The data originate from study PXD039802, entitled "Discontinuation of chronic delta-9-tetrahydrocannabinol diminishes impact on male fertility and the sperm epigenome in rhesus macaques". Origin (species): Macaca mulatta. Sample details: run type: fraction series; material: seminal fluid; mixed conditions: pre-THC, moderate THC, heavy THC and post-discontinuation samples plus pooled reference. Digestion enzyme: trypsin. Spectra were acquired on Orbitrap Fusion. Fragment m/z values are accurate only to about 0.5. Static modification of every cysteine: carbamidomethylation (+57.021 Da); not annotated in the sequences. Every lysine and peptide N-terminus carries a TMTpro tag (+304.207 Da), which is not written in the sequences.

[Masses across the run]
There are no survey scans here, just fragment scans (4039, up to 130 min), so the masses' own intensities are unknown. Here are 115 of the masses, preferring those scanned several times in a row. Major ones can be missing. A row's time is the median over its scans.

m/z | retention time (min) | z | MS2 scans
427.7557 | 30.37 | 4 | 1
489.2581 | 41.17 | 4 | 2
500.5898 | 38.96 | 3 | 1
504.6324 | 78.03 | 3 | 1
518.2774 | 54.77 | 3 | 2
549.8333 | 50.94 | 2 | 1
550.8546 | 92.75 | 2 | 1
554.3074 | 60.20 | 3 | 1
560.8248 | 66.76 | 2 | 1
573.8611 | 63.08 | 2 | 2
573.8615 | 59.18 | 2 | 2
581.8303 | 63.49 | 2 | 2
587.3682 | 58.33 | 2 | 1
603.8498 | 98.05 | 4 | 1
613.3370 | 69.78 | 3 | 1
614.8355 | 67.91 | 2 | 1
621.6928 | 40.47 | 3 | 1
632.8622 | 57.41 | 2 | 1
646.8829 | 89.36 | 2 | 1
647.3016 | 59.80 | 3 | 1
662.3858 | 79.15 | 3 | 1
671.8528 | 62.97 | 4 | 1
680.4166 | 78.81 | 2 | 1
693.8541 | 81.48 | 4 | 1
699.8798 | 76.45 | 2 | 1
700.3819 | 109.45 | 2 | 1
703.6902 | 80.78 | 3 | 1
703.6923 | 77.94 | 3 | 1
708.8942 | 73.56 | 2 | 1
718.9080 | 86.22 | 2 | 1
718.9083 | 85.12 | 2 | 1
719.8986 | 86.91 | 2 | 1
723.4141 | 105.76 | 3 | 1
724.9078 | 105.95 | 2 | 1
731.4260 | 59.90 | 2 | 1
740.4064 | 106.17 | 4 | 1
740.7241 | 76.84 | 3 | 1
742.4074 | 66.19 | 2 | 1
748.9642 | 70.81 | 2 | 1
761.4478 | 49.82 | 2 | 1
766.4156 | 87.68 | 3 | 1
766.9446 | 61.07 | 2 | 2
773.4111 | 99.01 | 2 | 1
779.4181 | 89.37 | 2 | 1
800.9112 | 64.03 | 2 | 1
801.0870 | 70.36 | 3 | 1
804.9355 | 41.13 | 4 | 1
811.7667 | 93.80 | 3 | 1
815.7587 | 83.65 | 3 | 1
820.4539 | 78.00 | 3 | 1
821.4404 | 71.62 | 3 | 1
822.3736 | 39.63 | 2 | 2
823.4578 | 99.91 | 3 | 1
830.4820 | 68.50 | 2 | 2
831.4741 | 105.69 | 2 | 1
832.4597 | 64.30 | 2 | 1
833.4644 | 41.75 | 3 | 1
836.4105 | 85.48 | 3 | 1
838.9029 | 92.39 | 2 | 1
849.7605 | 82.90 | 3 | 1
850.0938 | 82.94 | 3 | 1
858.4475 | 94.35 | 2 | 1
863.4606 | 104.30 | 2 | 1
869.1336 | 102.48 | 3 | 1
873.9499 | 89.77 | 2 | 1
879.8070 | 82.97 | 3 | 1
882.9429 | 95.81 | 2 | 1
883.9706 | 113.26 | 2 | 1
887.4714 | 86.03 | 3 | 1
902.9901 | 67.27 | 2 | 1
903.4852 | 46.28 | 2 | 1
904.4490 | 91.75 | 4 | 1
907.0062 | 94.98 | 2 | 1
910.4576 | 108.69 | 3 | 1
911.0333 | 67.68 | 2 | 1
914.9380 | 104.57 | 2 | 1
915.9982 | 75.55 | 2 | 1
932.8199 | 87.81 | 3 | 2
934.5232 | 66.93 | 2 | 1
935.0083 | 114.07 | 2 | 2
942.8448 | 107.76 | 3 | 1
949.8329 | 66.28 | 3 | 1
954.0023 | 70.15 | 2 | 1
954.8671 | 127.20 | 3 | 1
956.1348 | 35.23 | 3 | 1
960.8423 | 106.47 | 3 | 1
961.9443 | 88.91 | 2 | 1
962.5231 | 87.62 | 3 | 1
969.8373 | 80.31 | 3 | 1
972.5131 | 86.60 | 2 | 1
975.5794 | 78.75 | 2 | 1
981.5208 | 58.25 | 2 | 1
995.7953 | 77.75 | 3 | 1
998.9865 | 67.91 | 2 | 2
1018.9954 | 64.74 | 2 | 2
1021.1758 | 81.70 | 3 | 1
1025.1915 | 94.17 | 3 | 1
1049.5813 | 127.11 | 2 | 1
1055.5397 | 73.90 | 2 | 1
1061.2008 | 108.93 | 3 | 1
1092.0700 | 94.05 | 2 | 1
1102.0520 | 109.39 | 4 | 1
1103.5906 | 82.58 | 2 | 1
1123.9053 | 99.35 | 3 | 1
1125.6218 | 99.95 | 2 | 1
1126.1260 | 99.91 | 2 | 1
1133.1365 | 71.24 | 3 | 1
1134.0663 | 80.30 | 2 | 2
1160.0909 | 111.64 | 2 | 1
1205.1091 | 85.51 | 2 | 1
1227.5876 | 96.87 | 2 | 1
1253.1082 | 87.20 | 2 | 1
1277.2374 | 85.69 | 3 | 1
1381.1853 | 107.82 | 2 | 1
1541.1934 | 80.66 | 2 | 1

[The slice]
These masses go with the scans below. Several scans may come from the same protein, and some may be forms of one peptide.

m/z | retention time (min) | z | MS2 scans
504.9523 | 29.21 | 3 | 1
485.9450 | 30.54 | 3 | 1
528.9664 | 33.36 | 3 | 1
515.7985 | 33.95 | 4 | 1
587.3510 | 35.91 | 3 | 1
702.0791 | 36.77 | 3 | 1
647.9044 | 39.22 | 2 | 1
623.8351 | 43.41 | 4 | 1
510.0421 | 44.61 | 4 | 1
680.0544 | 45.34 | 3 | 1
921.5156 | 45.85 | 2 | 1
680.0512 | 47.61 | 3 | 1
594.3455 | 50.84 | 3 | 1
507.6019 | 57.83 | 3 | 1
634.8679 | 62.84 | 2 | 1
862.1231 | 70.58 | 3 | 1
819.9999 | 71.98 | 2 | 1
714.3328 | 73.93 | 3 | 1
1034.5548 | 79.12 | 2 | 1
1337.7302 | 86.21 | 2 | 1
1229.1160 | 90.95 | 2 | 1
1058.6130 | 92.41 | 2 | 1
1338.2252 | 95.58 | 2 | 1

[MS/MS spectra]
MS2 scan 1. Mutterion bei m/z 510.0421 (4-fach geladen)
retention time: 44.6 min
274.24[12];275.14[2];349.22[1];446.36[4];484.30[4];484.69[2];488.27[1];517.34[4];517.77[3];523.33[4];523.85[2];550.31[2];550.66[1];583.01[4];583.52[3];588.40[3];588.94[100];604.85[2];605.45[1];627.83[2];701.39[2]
Rank 1: NKGHYQNVVDVR (99%)
Protein: Semenogelin II (A0A5F8AN13)
Fragment annotation: 588.94 -> b10^3+, 274.24 -> y2, 523.33 -> b4^2+, 701.39 -> y6

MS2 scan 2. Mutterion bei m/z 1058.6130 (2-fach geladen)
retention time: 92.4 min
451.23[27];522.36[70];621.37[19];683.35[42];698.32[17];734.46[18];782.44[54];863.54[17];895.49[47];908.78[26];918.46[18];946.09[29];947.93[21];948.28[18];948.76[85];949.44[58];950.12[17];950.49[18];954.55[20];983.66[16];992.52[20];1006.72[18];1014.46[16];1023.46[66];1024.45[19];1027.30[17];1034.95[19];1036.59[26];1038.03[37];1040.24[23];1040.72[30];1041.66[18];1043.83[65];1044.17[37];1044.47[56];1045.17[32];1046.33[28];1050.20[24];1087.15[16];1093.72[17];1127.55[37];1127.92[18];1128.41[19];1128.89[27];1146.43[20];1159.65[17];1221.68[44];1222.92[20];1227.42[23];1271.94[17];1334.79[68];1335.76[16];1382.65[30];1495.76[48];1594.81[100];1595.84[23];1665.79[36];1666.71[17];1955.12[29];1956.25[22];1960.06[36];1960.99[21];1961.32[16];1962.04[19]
Rank 1: TNYVLQTEELVAK (99%)
Protein: Semenogelin II (A0A5F8AN13)
Fragment annotation: 1594.81 -> b11, 522.36 -> y2, 1334.79 -> y9, 1023.46 -> b6, 782.44 -> b4, 1495.76 -> b10, 895.49 -> b5, 1221.68 -> y8, 683.35 -> b3, 1665.79 -> b12, 1382.65 -> b9, 451.23 -> y1, 1595.84 -> b11 M+1, 992.52 -> y6, 1024.45 -> b6 M+1, 621.37 -> y3, 734.46 -> y4, 1666.71 -> b12 M+1, 1093.72 -> y7, 863.54 -> y5, 1335.76 -> y9 M+1

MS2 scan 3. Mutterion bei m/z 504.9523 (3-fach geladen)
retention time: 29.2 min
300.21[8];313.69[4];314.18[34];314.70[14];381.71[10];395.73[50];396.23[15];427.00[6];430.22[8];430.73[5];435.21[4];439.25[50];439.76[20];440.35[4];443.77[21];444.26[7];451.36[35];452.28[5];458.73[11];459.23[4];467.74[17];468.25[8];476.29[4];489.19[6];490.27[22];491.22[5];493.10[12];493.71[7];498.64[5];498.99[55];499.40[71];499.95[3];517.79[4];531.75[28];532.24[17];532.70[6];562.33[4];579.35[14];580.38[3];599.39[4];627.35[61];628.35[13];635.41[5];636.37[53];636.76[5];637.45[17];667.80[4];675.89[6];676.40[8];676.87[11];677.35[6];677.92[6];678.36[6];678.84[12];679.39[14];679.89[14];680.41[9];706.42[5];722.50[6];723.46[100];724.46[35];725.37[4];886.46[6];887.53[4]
Rank 1: GQHYSGQK (99%)
Protein: Semenogelin II (A0A5F8AN13)
Fragment annotation: 723.46 -> y4, 627.35 -> b3, 498.99 -> precursor-H2O^3+, 636.37 -> y3, 439.25 -> b5^2+, 395.73 -> b4^2+, 724.46 -> y4 M+1, 451.36 -> y1, 314.18 -> b3^2+, 531.75 -> b7^2+, 490.27 -> b2, 443.77 -> y5^2+, 467.74 -> b6^2+, 579.35 -> y2, 628.35 -> b3 M+1, 458.73 -> b6-H2O^2+, 886.46 -> y5, 491.22 -> b2 M+1, 452.28 -> y1 M+1, 562.33 -> y2-NH3, 887.53 -> y5 M+1, 599.39 -> a3, 580.38 -> y2 M+1

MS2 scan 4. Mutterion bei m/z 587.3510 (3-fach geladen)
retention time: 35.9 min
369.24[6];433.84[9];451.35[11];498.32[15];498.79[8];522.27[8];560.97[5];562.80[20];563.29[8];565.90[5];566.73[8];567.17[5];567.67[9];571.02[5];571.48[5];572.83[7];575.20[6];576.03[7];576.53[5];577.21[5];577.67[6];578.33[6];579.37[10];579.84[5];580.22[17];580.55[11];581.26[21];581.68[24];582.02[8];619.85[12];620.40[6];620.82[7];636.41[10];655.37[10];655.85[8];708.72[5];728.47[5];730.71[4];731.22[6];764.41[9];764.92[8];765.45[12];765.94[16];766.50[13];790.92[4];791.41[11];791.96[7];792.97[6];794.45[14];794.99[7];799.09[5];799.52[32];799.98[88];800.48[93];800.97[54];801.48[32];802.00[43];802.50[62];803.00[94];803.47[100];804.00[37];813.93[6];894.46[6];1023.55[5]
Rank 1: KEEENAK (90%)
Protein: Solute carrier family 2, facilitated glucose transporter member 3 (LOC715795, F7GR02)
Fragment annotation: 581.68 -> precursor-H2O^3+, 562.80 -> b4^2+, 498.32 -> b3^2+, 619.85 -> b5^2+, 765.45 -> y4, 451.35 -> y1, 636.41 -> y3, 655.37 -> b6^2+, 433.84 -> b2^2+, 522.27 -> y2, 894.46 -> y5, 1023.55 -> y6

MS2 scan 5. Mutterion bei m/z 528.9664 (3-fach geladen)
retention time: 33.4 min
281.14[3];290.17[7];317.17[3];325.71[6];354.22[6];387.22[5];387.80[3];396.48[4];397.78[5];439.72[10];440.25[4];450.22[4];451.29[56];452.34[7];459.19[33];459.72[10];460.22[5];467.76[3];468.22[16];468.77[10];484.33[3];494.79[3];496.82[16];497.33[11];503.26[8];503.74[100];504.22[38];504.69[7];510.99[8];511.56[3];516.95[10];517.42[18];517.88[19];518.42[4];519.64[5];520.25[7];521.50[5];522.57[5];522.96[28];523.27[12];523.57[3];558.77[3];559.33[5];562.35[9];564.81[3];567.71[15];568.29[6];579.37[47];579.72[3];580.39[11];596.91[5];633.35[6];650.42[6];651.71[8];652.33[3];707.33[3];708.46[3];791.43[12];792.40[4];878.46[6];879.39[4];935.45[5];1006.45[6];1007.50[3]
Rank 1: EQASASGAQK (99%)
Protein: Semenogelin II (A0A5F8AN13)
Fragment annotation: 503.74 -> b8^2+, 451.29 -> y1, 579.37 -> y2, 459.19 -> b7-H2O^2+, 522.96 -> precursor-H2O^3+, 791.43 -> b5, 439.72 -> b6^2+, 562.35 -> b2, 452.34 -> y1 M+1, 878.46 -> b6, 650.42 -> y3, 397.78 -> y5^2+, 935.45 -> b7, 879.39 -> b6 M+1, 792.40 -> b5 M+1, 707.33 -> y4

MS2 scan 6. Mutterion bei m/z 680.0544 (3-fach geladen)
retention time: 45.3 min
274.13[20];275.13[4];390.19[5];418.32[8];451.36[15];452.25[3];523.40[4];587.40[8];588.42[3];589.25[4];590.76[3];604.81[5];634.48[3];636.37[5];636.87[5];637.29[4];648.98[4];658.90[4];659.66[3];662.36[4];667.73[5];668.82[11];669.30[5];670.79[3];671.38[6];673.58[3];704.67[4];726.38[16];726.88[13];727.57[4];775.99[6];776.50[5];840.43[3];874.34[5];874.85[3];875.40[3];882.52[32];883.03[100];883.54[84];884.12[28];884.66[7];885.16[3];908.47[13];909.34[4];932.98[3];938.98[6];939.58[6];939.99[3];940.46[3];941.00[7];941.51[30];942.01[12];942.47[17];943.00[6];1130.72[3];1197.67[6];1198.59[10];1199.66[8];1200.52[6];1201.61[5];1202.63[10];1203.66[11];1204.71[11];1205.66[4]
Rank 1: NKGHYQN[+0.9840]VVDVR (40%) or NKGHYQ[+0.9840]NVVDVR (5%) or NKGHYQNVVDVR isolated at M+1 (5%) or anything else (50%)
Protein: Semenogelin II (A0A5F8AN13), if the peptide is right
Fragment annotation (best match): 883.03 -> b10^2+, 274.13 -> y2, 726.38 -> b7^2+, 908.47 -> b3, 668.82 -> b6^2+, 587.40 -> y5, 775.99 -> b8^2+, 909.34 -> b3 M+1, 588.42 -> y5 M+1

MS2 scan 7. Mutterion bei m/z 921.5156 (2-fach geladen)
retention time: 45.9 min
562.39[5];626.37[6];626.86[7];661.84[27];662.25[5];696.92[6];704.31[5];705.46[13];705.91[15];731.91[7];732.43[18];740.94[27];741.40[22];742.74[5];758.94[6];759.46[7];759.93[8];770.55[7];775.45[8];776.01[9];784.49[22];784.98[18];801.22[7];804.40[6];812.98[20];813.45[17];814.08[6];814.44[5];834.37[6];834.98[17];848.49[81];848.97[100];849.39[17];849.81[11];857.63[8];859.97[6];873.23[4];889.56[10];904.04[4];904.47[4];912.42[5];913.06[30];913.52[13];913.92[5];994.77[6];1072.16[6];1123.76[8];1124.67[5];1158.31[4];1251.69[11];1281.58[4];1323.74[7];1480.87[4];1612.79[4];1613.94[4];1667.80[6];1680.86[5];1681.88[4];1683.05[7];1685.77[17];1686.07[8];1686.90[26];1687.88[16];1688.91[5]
Rank 1: GLSKEQASASGAQ (99%)
Protein: Semenogelin II (A0A5F8AN13)
Fragment annotation: 848.97 -> b12^2+, 848.49 -> y9, 661.84 -> b7^2+, 740.94 -> y12^2+ or b9^2+, 784.49 -> b10^2+, 812.98 -> b11^2+, 705.46 -> b8^2+, 1251.69 -> b6, 1123.76 -> b5, 994.77 -> b4, 562.39 -> b3, 1124.67 -> b5 M+1

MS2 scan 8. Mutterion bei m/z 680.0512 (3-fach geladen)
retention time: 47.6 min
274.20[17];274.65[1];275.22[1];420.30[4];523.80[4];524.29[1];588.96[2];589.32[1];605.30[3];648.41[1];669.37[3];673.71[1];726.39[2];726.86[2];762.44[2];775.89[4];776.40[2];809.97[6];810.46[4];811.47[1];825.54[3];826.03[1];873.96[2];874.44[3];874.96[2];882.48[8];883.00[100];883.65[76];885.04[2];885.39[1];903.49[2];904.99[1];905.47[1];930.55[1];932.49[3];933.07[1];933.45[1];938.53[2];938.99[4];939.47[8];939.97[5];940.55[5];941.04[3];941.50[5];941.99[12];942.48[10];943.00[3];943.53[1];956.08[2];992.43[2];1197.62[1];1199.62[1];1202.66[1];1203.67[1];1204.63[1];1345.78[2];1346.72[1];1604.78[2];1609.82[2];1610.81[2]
Rank 1: N[+0.9840]KGHYQNVVDVR (99%)
Protein: Semenogelin II (A0A5F8AN13)
Fragment annotation: 883.00 -> b10^2+, 274.20 -> y2, 809.97 -> y11^2+, 420.30 -> b1, 775.89 -> b8^2+, 523.80 -> b4^2+, 825.54 -> b9^2+, 669.37 -> b6^2+, 932.49 -> b11^2+, 605.30 -> b5^2+, 873.96 -> b10-H2O^2+, 726.39 -> b7^2+, 992.43 -> y8

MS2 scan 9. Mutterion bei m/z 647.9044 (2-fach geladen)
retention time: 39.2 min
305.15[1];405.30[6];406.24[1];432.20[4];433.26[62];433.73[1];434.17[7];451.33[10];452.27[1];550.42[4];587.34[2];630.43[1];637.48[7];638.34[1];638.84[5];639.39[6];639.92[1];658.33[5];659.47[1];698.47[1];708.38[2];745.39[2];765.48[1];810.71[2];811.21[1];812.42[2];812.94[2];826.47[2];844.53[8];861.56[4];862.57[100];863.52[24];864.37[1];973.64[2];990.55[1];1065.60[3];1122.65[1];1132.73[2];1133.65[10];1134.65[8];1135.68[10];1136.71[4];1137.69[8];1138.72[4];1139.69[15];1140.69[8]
Rank 1: QPGASVK (99%)
Protein: IGHV7-114*01 (IGHV7-114, A0AA48P8F5)
Fragment annotation: 862.57 -> y6, 433.26 -> b1, 863.52 -> y6 M+1, 451.33 -> y1, 637.48 -> y3, 405.30 -> a1, 638.84 -> precursor-H2O^2+, 658.33 -> b4, 550.42 -> y2, 745.39 -> b5, 708.38 -> y4, 826.47 -> b6-H2O, 638.34 -> y3 M+1, 659.47 -> b4 M+1, 452.27 -> y1 M+1

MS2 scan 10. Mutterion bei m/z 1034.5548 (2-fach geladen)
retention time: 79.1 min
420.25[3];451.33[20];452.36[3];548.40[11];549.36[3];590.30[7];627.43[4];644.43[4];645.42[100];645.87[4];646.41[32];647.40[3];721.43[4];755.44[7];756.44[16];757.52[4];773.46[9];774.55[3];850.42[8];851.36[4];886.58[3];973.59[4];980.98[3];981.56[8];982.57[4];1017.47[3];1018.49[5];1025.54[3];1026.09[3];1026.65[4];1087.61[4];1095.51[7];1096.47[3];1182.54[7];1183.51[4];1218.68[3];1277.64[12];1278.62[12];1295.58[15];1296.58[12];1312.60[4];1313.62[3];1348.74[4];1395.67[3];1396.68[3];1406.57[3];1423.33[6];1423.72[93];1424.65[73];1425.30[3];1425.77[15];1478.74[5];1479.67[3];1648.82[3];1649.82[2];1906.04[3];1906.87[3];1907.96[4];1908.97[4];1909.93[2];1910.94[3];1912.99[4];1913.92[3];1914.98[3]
Rank 1: DAVMEMNSIQPPK (99%)
Protein: Solute carrier family 2, facilitated glucose transporter member 3 (LOC715795, F7GR02)
Fragment annotation: 645.42 -> y3, 1423.72 -> b10, 1424.65 -> b10 M+1, 451.33 -> y1, 756.44 -> y4-NH3, 1295.58 -> b9, 1296.58 -> b9 M+1, 1277.64 -> b9-H2O, 548.40 -> y2, 773.46 -> y4, 850.42 -> b5, 981.56 -> b6, 1095.51 -> b7, 755.44 -> y4-H2O, 1182.54 -> b8, 590.30 -> b3, 1478.74 -> y10, 1087.61 -> y7, 721.43 -> b4, 757.52 -> y4-NH3 M+1, 851.36 -> b5 M+1, 982.57 -> b6 M+1, 973.59 -> y6, 1183.51 -> b8 M+1, 627.43 -> y3-H2O, 1096.47 -> b7 M+1, 1406.57 -> b10-NH3, 420.25 -> b1, 1479.67 -> y10 M+1, 774.55 -> y4 M+1, 452.36 -> y1 M+1, 1025.54 -> precursor-H2O^2+, 1395.67 -> a10, 549.36 -> y2 M+1, 1218.68 -> y8, 1648.82 -> y12, 886.58 -> y5, 1649.82 -> y12 M+1

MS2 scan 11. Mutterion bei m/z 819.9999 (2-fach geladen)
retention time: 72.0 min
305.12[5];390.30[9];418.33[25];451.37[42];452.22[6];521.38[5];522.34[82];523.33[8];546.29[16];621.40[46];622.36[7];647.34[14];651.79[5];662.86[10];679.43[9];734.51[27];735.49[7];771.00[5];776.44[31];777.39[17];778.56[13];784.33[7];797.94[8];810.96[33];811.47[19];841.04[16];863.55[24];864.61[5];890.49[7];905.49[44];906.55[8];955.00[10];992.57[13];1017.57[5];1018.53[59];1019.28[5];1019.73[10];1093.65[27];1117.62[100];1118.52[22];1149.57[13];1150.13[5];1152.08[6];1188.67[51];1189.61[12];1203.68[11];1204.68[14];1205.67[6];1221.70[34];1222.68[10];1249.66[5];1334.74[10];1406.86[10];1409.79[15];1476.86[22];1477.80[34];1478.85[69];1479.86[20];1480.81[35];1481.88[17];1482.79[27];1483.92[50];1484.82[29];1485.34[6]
Compared with scan 2, this peptide measures about 477.23 Da lighter. The peaks in common include scan 2's y1, y2, y3, y4, y5, y6, y7 and y8. Moved by the same mass: scan 2's b5 to 418.33 (b1 here), b6 to 546.29 (b2 here), b9 to 905.49 (b5 here), b10 to 1018.53 (b6 here), b11 to 1117.62 (b7 here).
Rank 1: LQTEELVAK (99%)
Protein: Semenogelin II (A0A5F8AN13)
Fragment annotation: 1117.62 -> b7, 522.34 -> y2, 1018.53 -> b6, 1188.67 -> b8, 621.40 -> y3, 905.49 -> b5, 451.37 -> y1, 1221.70 -> y8, 810.96 -> precursor-H2O^2+, 776.44 -> b4, 734.51 -> y4, 1093.65 -> y7, 418.33 -> b1, 863.55 -> y5, 1118.52 -> b7 M+1, 777.39 -> b4 M+1, 546.29 -> b2, 647.34 -> b3, 1204.68 -> y8-NH3, 992.57 -> y6, 1189.61 -> b8 M+1, 1203.68 -> y8-H2O, 1222.68 -> y8 M+1, 390.30 -> a1, 906.55 -> b5 M+1, 523.33 -> y2 M+1, 622.36 -> y3 M+1, 735.49 -> y4 M+1, 1205.67 -> y8-NH3 M+1, 452.22 -> y1 M+1, 864.61 -> y5 M+1

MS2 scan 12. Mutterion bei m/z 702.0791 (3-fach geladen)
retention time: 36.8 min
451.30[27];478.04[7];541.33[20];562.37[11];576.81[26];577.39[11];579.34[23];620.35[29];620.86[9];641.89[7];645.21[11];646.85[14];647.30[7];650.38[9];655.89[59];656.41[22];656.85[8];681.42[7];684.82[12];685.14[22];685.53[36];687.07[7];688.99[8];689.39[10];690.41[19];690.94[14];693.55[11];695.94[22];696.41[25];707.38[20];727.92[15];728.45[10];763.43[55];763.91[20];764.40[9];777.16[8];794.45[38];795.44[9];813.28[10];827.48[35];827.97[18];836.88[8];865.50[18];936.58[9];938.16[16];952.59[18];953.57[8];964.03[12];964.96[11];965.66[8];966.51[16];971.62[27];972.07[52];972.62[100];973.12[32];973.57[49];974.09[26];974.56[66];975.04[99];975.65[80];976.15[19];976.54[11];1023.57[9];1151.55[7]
Relative to scan 5, the neutral mass is about 519.34 Da heavier. Shared peaks include that scan's y1, y2, y3 and y4. Moved by the same mass, divided by the ion's charge: that scan's b8^2+ to 763.43 (b10^2+ here).
Rank 1: SKEQASASGAQK (99%)
Protein: Semenogelin II (A0A5F8AN13)
Fragment annotation: 655.89 -> b7^2+, 763.43 -> b10^2+, 794.45 -> y5, 827.48 -> b11^2+, 620.35 -> b6^2+, 451.30 -> y1, 576.81 -> b5^2+ or y9^2+, 579.34 -> y2, 541.33 -> b4^2+, 707.38 -> y4, 690.41 -> y4-NH3 or b8-H2O^2+, 952.59 -> y7, 865.50 -> y6, 727.92 -> b9^2+, 562.37 -> y2-NH3, 689.39 -> y4-H2O, 650.38 -> y3, 795.44 -> y5 M+1, 936.58 -> b3-NH3, 1023.57 -> y8, 1151.55 -> y9

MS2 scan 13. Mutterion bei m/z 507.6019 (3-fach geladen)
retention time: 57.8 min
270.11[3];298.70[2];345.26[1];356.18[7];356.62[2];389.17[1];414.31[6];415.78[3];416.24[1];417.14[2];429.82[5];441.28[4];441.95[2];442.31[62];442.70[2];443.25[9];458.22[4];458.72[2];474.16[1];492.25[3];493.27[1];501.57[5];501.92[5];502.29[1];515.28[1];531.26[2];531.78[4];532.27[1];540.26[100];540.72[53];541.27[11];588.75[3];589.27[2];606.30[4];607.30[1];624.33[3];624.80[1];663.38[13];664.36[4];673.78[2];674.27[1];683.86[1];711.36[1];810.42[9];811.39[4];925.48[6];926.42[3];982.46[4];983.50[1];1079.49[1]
Rank 1: HPGDFGNFAVR (99%)
Protein: Superoxide dismutase [Cu-Zn] (SOD3, F7H9D9)
Fragment annotation: 540.26 -> y10^2+, 442.31 -> b1, 663.38 -> y6, 810.42 -> y7, 356.18 -> b4^2+, 414.31 -> a1, 925.48 -> y8, 429.82 -> b5^2+, 664.36 -> y6 M+1, 811.39 -> y7 M+1, 606.30 -> y5, 982.46 -> y9, 458.22 -> b6^2+, 624.33 -> b9^2+, 492.25 -> y4, 926.42 -> y8 M+1, 270.11 -> b2^2+, 588.75 -> b8^2+, 531.26 -> y10-H2O^2+, 983.50 -> y9 M+1, 1079.49 -> y10, 607.30 -> y5 M+1

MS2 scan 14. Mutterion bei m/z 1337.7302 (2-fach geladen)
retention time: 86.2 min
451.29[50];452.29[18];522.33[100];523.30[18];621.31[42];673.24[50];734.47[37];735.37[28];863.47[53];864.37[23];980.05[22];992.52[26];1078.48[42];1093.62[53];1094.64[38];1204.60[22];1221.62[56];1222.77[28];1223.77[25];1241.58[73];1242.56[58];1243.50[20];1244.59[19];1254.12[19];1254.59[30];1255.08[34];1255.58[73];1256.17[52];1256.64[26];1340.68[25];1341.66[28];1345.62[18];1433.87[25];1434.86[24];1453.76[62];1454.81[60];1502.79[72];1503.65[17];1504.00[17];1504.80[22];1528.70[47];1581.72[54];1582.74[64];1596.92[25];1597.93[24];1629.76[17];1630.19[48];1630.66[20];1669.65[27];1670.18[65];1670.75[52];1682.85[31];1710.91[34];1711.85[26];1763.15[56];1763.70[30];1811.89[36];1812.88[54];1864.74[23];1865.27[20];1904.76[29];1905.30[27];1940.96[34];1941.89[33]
Compared with scan 2, the neutral mass is about 558.23 Da heavier. Recurring here: that scan's y1, y2, y3, y4, y5, y6, y7 and y8. Moved by the same mass: that scan's b3 to 1241.58 (b9 here), b4 to 1340.68 (b10 here), b5 to 1453.76 (b11 here), b6 to 1581.72 (b12 here), b9 to 1940.96 (b15 here).
Rank 1: TQGGSQTNYVLQTEELVAK (99%)
Protein: Semenogelin II (A0A5F8AN13)
Fragment annotation: 522.33 -> y2, 1241.58 -> b9, 1582.74 -> b12 M+1, 1453.76 -> b11, 1454.81 -> b11 M+1, 1242.56 -> b9 M+1, 1221.62 -> y8, 1581.72 -> b12, 1093.62 -> y7, 863.47 -> y5, 451.29 -> y1, 621.31 -> y3, 1078.48 -> b8, 1094.64 -> y7 M+1, 734.47 -> y4, 1811.89 -> y13 or b14, 1710.91 -> y12, 1940.96 -> b15, 1941.89 -> b15 M+1, 1682.85 -> b13, 1222.77 -> y8 M+1, 735.37 -> b5, 992.52 -> y6, 1711.85 -> y12 M+1, 1596.92 -> y11, 1340.68 -> b10, 1433.87 -> y10, 1597.93 -> y11 M+1, 1434.86 -> y10 M+1, 864.37 -> y5 M+1, 1204.60 -> y8-NH3, 523.30 -> y2 M+1, 452.29 -> y1 M+1

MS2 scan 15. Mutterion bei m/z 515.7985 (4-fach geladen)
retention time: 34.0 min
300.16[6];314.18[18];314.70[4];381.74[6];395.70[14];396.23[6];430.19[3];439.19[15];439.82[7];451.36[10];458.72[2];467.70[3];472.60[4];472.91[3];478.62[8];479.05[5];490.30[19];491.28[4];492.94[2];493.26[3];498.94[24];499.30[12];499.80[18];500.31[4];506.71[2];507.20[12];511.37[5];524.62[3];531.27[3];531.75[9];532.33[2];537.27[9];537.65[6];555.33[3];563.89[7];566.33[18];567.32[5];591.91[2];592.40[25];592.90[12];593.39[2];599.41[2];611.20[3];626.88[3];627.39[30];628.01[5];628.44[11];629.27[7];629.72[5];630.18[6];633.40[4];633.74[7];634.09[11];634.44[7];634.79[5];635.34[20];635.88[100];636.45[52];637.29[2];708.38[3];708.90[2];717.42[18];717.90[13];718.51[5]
Compared with scan 3, the neutral mass is about 547.33 Da heavier. Recurring here: that scan's b2, b3, b3^2+, b5^2+, b7^2+ and y1. Shifted by that mass, divided by the ion's charge: that scan's y5^2+ to 717.42 (y7^2+ here).
Rank 1: GQHYSGQKDK (99%)
Protein: Semenogelin II (A0A5F8AN13)
Fragment annotation: 635.88 -> y6^2+, 627.39 -> b3, 592.40 -> y5^2+, 490.30 -> b2, 314.18 -> b3^2+, 717.42 -> y7^2+, 566.33 -> y2, 439.19 -> b5^2+, 395.70 -> b4^2+ or y5^3+, 451.36 -> y1, 531.75 -> b7^2+, 567.32 -> y2 M+1, 491.28 -> b2 M+1, 599.41 -> a3

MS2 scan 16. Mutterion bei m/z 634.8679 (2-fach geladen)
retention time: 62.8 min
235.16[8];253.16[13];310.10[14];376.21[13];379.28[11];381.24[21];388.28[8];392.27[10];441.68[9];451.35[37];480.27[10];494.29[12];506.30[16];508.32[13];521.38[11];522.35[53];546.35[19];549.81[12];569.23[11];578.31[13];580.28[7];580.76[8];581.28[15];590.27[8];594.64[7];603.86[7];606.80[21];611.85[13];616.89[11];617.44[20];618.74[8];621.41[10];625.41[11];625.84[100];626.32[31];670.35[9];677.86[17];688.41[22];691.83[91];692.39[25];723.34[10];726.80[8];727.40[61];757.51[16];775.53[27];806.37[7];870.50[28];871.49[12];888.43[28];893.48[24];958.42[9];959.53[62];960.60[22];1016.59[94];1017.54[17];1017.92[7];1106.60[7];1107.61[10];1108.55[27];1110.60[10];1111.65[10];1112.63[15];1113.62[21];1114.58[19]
Rank 1: AGLAASLAGPH (99%)
Protein: Superoxide dismutase [Cu-Zn] (SOD3, F7H9D9)
Fragment annotation: 625.84 -> precursor-H2O^2+, 1016.59 -> b9, 959.53 -> b8, 870.50 -> b7-H2O, 888.43 -> b7, 775.53 -> b6, 893.48 -> y10, 960.60 -> b8 M+1, 688.41 -> b5, 1113.62 -> b10, 381.24 -> y4, 617.44 -> b4, 546.35 -> b3, 1114.58 -> b10 M+1, 1017.54 -> b9 M+1, 757.51 -> b6-H2O, 581.28 -> y6, 310.10 -> y3, 376.21 -> b1, 253.16 -> y2, 494.29 -> y5, 871.49 -> b7-H2O M+1, 723.34 -> y8, 670.35 -> b5-H2O, 235.16 -> y2-H2O

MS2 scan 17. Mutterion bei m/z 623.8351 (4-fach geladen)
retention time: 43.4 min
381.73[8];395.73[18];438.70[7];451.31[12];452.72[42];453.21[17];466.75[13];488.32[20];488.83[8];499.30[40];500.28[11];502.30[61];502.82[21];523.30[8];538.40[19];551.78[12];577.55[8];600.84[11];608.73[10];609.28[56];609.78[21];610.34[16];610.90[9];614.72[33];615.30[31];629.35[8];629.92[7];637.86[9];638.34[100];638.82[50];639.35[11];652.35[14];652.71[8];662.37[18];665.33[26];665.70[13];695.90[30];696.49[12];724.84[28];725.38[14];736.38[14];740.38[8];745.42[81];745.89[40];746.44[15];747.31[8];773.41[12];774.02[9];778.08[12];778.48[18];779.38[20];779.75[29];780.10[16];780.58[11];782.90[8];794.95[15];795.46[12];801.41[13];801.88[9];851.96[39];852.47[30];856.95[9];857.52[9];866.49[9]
Rank 1: GHYQNVVDVREEHSSK (99%)
Protein: Semenogelin II (A0A5F8AN13)
Fragment annotation: 638.34 -> y8^2+, 745.42 -> y10^2+, 502.30 -> b6^2+, 609.28 -> b8^2+, 452.72 -> b5^2+, 499.30 -> b2, 851.96 -> y12^2+, 695.90 -> y9^2+, 538.40 -> y2, 662.37 -> b3, 794.95 -> y11^2+, 801.41 -> b11^2+, 451.31 -> y1, 500.28 -> b2 M+1, 381.73 -> y4^2+, 652.71 -> b14^3+

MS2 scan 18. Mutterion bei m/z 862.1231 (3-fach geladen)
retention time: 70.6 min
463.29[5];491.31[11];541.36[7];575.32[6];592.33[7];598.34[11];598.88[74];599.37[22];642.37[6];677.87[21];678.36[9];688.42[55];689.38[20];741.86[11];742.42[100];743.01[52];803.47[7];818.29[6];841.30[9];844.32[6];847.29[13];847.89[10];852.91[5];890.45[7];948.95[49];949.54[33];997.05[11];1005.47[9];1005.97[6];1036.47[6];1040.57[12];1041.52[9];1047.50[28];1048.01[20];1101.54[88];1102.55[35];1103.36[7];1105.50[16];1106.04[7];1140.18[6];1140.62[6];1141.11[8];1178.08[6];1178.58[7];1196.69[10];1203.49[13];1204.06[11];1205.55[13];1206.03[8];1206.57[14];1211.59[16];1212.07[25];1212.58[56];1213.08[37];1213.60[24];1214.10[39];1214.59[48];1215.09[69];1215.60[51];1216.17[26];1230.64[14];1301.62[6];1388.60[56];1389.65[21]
Rank 1: WTGKDSAEPNSDLAESIR (99%)
Protein: Superoxide dismutase [Cu-Zn] (SOD3, F7H9D9)
Fragment annotation: 742.42 -> b8^2+, 1101.54 -> y10, 598.88 -> b5^2+, 1388.60 -> y13, 688.42 -> y6, 948.95 -> b12^2+, 1102.55 -> y10 M+1, 1047.50 -> y17^2+, 1389.65 -> y13 M+1, 677.87 -> b7^2+, 689.38 -> y6 M+1, 1105.50 -> b15^2+, 1230.64 -> y11, 1205.55 -> b17^2+, 491.31 -> b1, 847.89 -> b10^2+, 1196.69 -> b5, 1005.47 -> b13^2+, 541.36 -> b4^2+, 592.33 -> b2, 1178.58 -> b5-H2O, 803.47 -> y7, 890.45 -> y8, 575.32 -> y5, 1301.62 -> y12, 1140.18 -> b16-H2O^2+, 463.29 -> a1

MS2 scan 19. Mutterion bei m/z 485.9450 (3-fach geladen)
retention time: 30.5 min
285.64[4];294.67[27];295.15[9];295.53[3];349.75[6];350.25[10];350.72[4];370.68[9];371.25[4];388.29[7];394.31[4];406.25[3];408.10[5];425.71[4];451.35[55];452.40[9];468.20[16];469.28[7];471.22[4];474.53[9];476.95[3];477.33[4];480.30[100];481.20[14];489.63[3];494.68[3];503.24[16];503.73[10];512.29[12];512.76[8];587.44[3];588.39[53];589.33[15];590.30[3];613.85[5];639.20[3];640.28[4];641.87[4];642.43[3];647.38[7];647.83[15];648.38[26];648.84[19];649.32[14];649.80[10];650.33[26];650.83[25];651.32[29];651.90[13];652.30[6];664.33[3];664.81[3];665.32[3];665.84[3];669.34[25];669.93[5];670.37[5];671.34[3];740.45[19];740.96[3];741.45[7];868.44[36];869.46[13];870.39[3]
Rank 1: YSNAQHK (95%)
Protein: Semenogelin II (A0A5F8AN13)
Fragment annotation: 480.30 -> precursor-H2O^3+, 451.35 -> y1, 588.39 -> y2, 868.44 -> b5, 651.32 -> b3-H2O, 294.67 -> y2^2+, 669.34 -> b3, 740.45 -> b4, 468.20 -> b1, 503.24 -> b6^2+, 589.33 -> y2 M+1, 869.46 -> b5 M+1, 452.40 -> y1 M+1, 370.68 -> b4^2+, 469.28 -> b1 M+1, 394.31 -> y4^2+

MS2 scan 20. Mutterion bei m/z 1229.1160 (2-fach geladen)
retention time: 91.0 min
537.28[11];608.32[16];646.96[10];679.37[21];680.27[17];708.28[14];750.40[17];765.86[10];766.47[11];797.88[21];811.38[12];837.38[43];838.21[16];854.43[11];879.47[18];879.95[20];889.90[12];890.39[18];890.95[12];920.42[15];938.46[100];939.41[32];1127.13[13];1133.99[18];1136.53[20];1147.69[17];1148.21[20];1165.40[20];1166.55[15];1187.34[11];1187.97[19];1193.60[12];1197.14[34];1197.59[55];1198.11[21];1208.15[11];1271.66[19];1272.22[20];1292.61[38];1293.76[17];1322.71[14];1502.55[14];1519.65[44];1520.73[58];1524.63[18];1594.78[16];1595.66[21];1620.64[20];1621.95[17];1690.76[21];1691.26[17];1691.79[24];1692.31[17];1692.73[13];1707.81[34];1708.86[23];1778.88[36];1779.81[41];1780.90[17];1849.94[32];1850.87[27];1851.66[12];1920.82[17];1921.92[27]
Rank 1: NTGMETPTGVCAALAAAGVQPH (99%)
Protein: Monocyte differentiation antigen CD14 (EGK_16922, G7MUY7)
Fragment annotation: 938.46 -> b6, 1519.65 -> y16, 837.38 -> b5, 1779.81 -> b15 M+1, 1292.61 -> b10, 1778.88 -> b15, 1707.81 -> b14, 939.41 -> b6 M+1, 1849.94 -> b16, 1850.87 -> b16 M+1, 1708.86 -> b14 M+1, 679.37 -> y7, 1690.76 -> b14-NH3, 1165.40 -> y12, 1620.64 -> y17, 1136.53 -> b8, 750.40 -> y8, 1293.76 -> b10 M+1, 1920.82 -> b17 or y20-NH3, 1594.78 -> b13, 838.21 -> b5 M+1, 608.32 -> y6, 1166.55 -> y12 M+1, 920.42 -> b6-H2O, 708.28 -> b4, 1193.60 -> b9, 537.28 -> y5

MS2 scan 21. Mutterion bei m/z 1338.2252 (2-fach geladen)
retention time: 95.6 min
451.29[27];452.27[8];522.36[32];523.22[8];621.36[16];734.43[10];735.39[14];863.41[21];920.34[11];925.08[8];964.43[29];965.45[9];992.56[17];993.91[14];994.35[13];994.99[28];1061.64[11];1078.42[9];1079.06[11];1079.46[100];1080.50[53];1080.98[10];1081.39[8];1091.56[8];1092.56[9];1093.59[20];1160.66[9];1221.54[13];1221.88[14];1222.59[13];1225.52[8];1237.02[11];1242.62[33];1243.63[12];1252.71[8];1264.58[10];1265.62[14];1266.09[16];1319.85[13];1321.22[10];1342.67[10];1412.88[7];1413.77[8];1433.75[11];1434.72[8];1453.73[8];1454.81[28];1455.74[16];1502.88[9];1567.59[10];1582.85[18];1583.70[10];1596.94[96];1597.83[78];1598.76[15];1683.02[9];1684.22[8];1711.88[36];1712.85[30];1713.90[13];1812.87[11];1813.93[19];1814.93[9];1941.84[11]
Compared with scan 14, the neutral mass is about 0.99 Da heavier. Shared peaks include that scan's y2, y3, y4, y6, y7, y8, y10 and y11.
Rank 1: TQGGSQTN[+0.9840]YVLQTEELVAK (85%) or TQGGSQ[+0.9840]TNYVLQTEELVAK (10%)
Protein: Semenogelin II (A0A5F8AN13)
Fragment annotation (best match): 1079.46 -> b8, 1596.94 -> y11, 1597.83 -> y11 M+1, 1080.50 -> b8 M+1, 1711.88 -> y12, 1242.62 -> b9, 522.36 -> y2, 1712.85 -> y12 M+1, 964.43 -> b7, 1454.81 -> b11, 451.29 -> y1, 863.41 -> b6, 1093.59 -> y7, 1582.85 -> b12, 992.56 -> y6, 1455.74 -> b11 M+1, 621.36 -> y3, 735.39 -> b5, 1221.54 -> y8, 1243.63 -> b9 M+1, 1941.84 -> b15, 1812.87 -> b14 or y13, 1433.75 -> y10, 1583.70 -> b12 M+1, 734.43 -> y4, 965.45 -> b7 M+1, 1225.52 -> b9-NH3, 452.27 -> y1 M+1, 1434.72 -> y10 M+1, 523.22 -> y2 M+1

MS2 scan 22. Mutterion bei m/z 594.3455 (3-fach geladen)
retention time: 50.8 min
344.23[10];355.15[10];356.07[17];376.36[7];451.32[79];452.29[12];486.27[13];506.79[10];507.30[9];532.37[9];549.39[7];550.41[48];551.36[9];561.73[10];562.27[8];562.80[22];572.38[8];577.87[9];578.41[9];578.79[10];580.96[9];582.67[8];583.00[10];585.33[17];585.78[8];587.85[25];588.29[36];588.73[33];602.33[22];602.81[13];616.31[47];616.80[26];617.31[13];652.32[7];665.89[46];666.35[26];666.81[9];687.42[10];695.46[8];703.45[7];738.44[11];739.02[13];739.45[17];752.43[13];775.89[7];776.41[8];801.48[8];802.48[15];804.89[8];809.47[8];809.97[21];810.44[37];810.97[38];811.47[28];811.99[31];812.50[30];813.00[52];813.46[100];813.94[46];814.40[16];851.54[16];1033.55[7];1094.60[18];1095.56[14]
Rank 1: AVGYGVQDHVK (99%)
Protein: Complement C3 (LOC714514, A0A5F7ZKP5)
Fragment annotation: 451.32 -> y1, 550.41 -> y2, 616.31 -> b9^2+, 665.89 -> b10^2+, 588.29 -> precursor-H2O^3+, 1094.60 -> b8, 851.54 -> b6, 802.48 -> y4, 1095.56 -> b8 M+1, 752.43 -> b5, 452.29 -> y1 M+1, 344.23 -> y6^3+ or y3^2+, 687.42 -> y3, 532.37 -> b3, 551.36 -> y2 M+1, 695.46 -> b4, 703.45 -> y10^2+, 376.36 -> b1

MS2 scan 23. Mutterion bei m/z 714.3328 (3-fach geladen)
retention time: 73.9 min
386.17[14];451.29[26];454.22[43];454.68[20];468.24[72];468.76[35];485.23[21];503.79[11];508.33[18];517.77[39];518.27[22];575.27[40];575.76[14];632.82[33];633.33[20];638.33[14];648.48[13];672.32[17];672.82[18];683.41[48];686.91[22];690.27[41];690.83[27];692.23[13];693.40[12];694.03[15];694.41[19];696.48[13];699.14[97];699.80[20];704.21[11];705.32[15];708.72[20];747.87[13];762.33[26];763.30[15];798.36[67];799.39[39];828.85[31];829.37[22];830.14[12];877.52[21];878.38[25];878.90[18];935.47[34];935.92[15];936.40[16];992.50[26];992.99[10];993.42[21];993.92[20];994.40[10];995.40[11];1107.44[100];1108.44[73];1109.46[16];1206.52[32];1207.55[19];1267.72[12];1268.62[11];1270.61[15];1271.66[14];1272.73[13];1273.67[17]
Rank 1: WFCHVDDDNYVNPR (99%)
Protein: RFNG O-fucosylpeptide 3-beta-N-acetylglucosaminyltransferase (RFNG, A0A5F7ZD65)
Fragment annotation: 1107.44 -> y9, 1108.44 -> y9 M+1, 468.24 -> b4^2+ or y4-NH3, 798.36 -> b3, 690.27 -> b8^2+, 575.27 -> b6^2+, 517.77 -> b5^2+, 799.39 -> b3 M+1, 935.47 -> b4 or b12^2+, 632.82 -> b7^2+, 1206.52 -> y10, 828.85 -> b10^2+, 762.33 -> y6, 992.50 -> y8, 878.38 -> b11^2+, 877.52 -> y7, 485.23 -> y4, 1207.55 -> y10 M+1, 672.32 -> y11^2+, 763.30 -> y6 M+1, 638.33 -> b2, 386.17 -> y3

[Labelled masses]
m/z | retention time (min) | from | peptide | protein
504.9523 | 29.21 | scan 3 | GQHYSGQK | Semenogelin II (A0A5F8AN13)
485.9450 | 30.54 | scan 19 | YSNAQHK | Semenogelin II (A0A5F8AN13)
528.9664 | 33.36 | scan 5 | EQASASGAQK | Semenogelin II (A0A5F8AN13)
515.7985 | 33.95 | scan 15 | GQHYSGQKDK | Semenogelin II (A0A5F8AN13)
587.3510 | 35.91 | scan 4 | KEEENAK | Solute carrier family 2, facilitated glucose transporter member 3 (F7GR02)
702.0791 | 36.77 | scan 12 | SKEQASASGAQK | Semenogelin II (A0A5F8AN13)
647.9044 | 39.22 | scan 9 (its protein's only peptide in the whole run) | QPGASVK | IGHV7-114 (rests on one peptide)
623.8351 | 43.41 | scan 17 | GHYQNVVDVREEHSSK | Semenogelin II (A0A5F8AN13)
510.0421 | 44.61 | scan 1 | NKGHYQNVVDVR | Semenogelin II (A0A5F8AN13)
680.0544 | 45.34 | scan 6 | NKGHYQN[+0.9840]VVDVR (only a guess) | Semenogelin II (A0A5F8AN13), if the peptide is right
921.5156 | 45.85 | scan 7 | GLSKEQASASGAQ | Semenogelin II (A0A5F8AN13)
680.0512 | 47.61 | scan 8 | N[+0.9840]KGHYQNVVDVR | Semenogelin II (A0A5F8AN13)
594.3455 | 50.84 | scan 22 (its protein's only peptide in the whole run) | AVGYGVQDHVK | Complement C3 (A0A5F7ZKP5) (rests on one peptide)
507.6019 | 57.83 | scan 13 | HPGDFGNFAVR | SOD3
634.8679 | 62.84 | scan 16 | AGLAASLAGPH | SOD3
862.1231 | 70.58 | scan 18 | WTGKDSAEPNSDLAESIR | SOD3
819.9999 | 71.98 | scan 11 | LQTEELVAK | Semenogelin II (A0A5F8AN13)
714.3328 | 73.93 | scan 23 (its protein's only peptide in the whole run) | WFCHVDDDNYVNPR | RFNG (rests on one peptide)
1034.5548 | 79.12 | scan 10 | DAVMEMNSIQPPK | Solute carrier family 2, facilitated glucose transporter member 3 (F7GR02)
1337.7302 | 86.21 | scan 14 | TQGGSQTNYVLQTEELVAK | Semenogelin II (A0A5F8AN13)
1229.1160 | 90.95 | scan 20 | NTGMETPTGVCAALAAAGVQPH | Monocyte differentiation antigen CD14 (G7MUY7)
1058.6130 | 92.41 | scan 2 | TNYVLQTEELVAK | Semenogelin II (A0A5F8AN13)
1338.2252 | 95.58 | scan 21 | TQGGSQTN[+0.9840]YVLQTEELVAK (site uncertain) | Semenogelin II (A0A5F8AN13)

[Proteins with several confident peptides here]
- Scans 1, 2, 3, 5, 7, 8, 11, 12, 14, 15, 17, 19 and 21: 11 peptides of Semenogelin II (A0A5F8AN13). These scans cover residues 39-48, 80-86, 164-177, 180-198 and 210-227 of its 756 residues. Scan 6 may belong here too.
- Scans 4 and 10: 2 peptides of Solute carrier family 2, facilitated glucose transporter member 3 (LOC715795, F7GR02). These scans cover residues 256-262 and 517-529 of its 535 residues.
- Scans 13, 16 and 18: 3 peptides of Superoxide dismutase [Cu-Zn] (SOD3, F7H9D9). These scans cover residues 19-36, 142-152 and 161-171 of its 240 residues.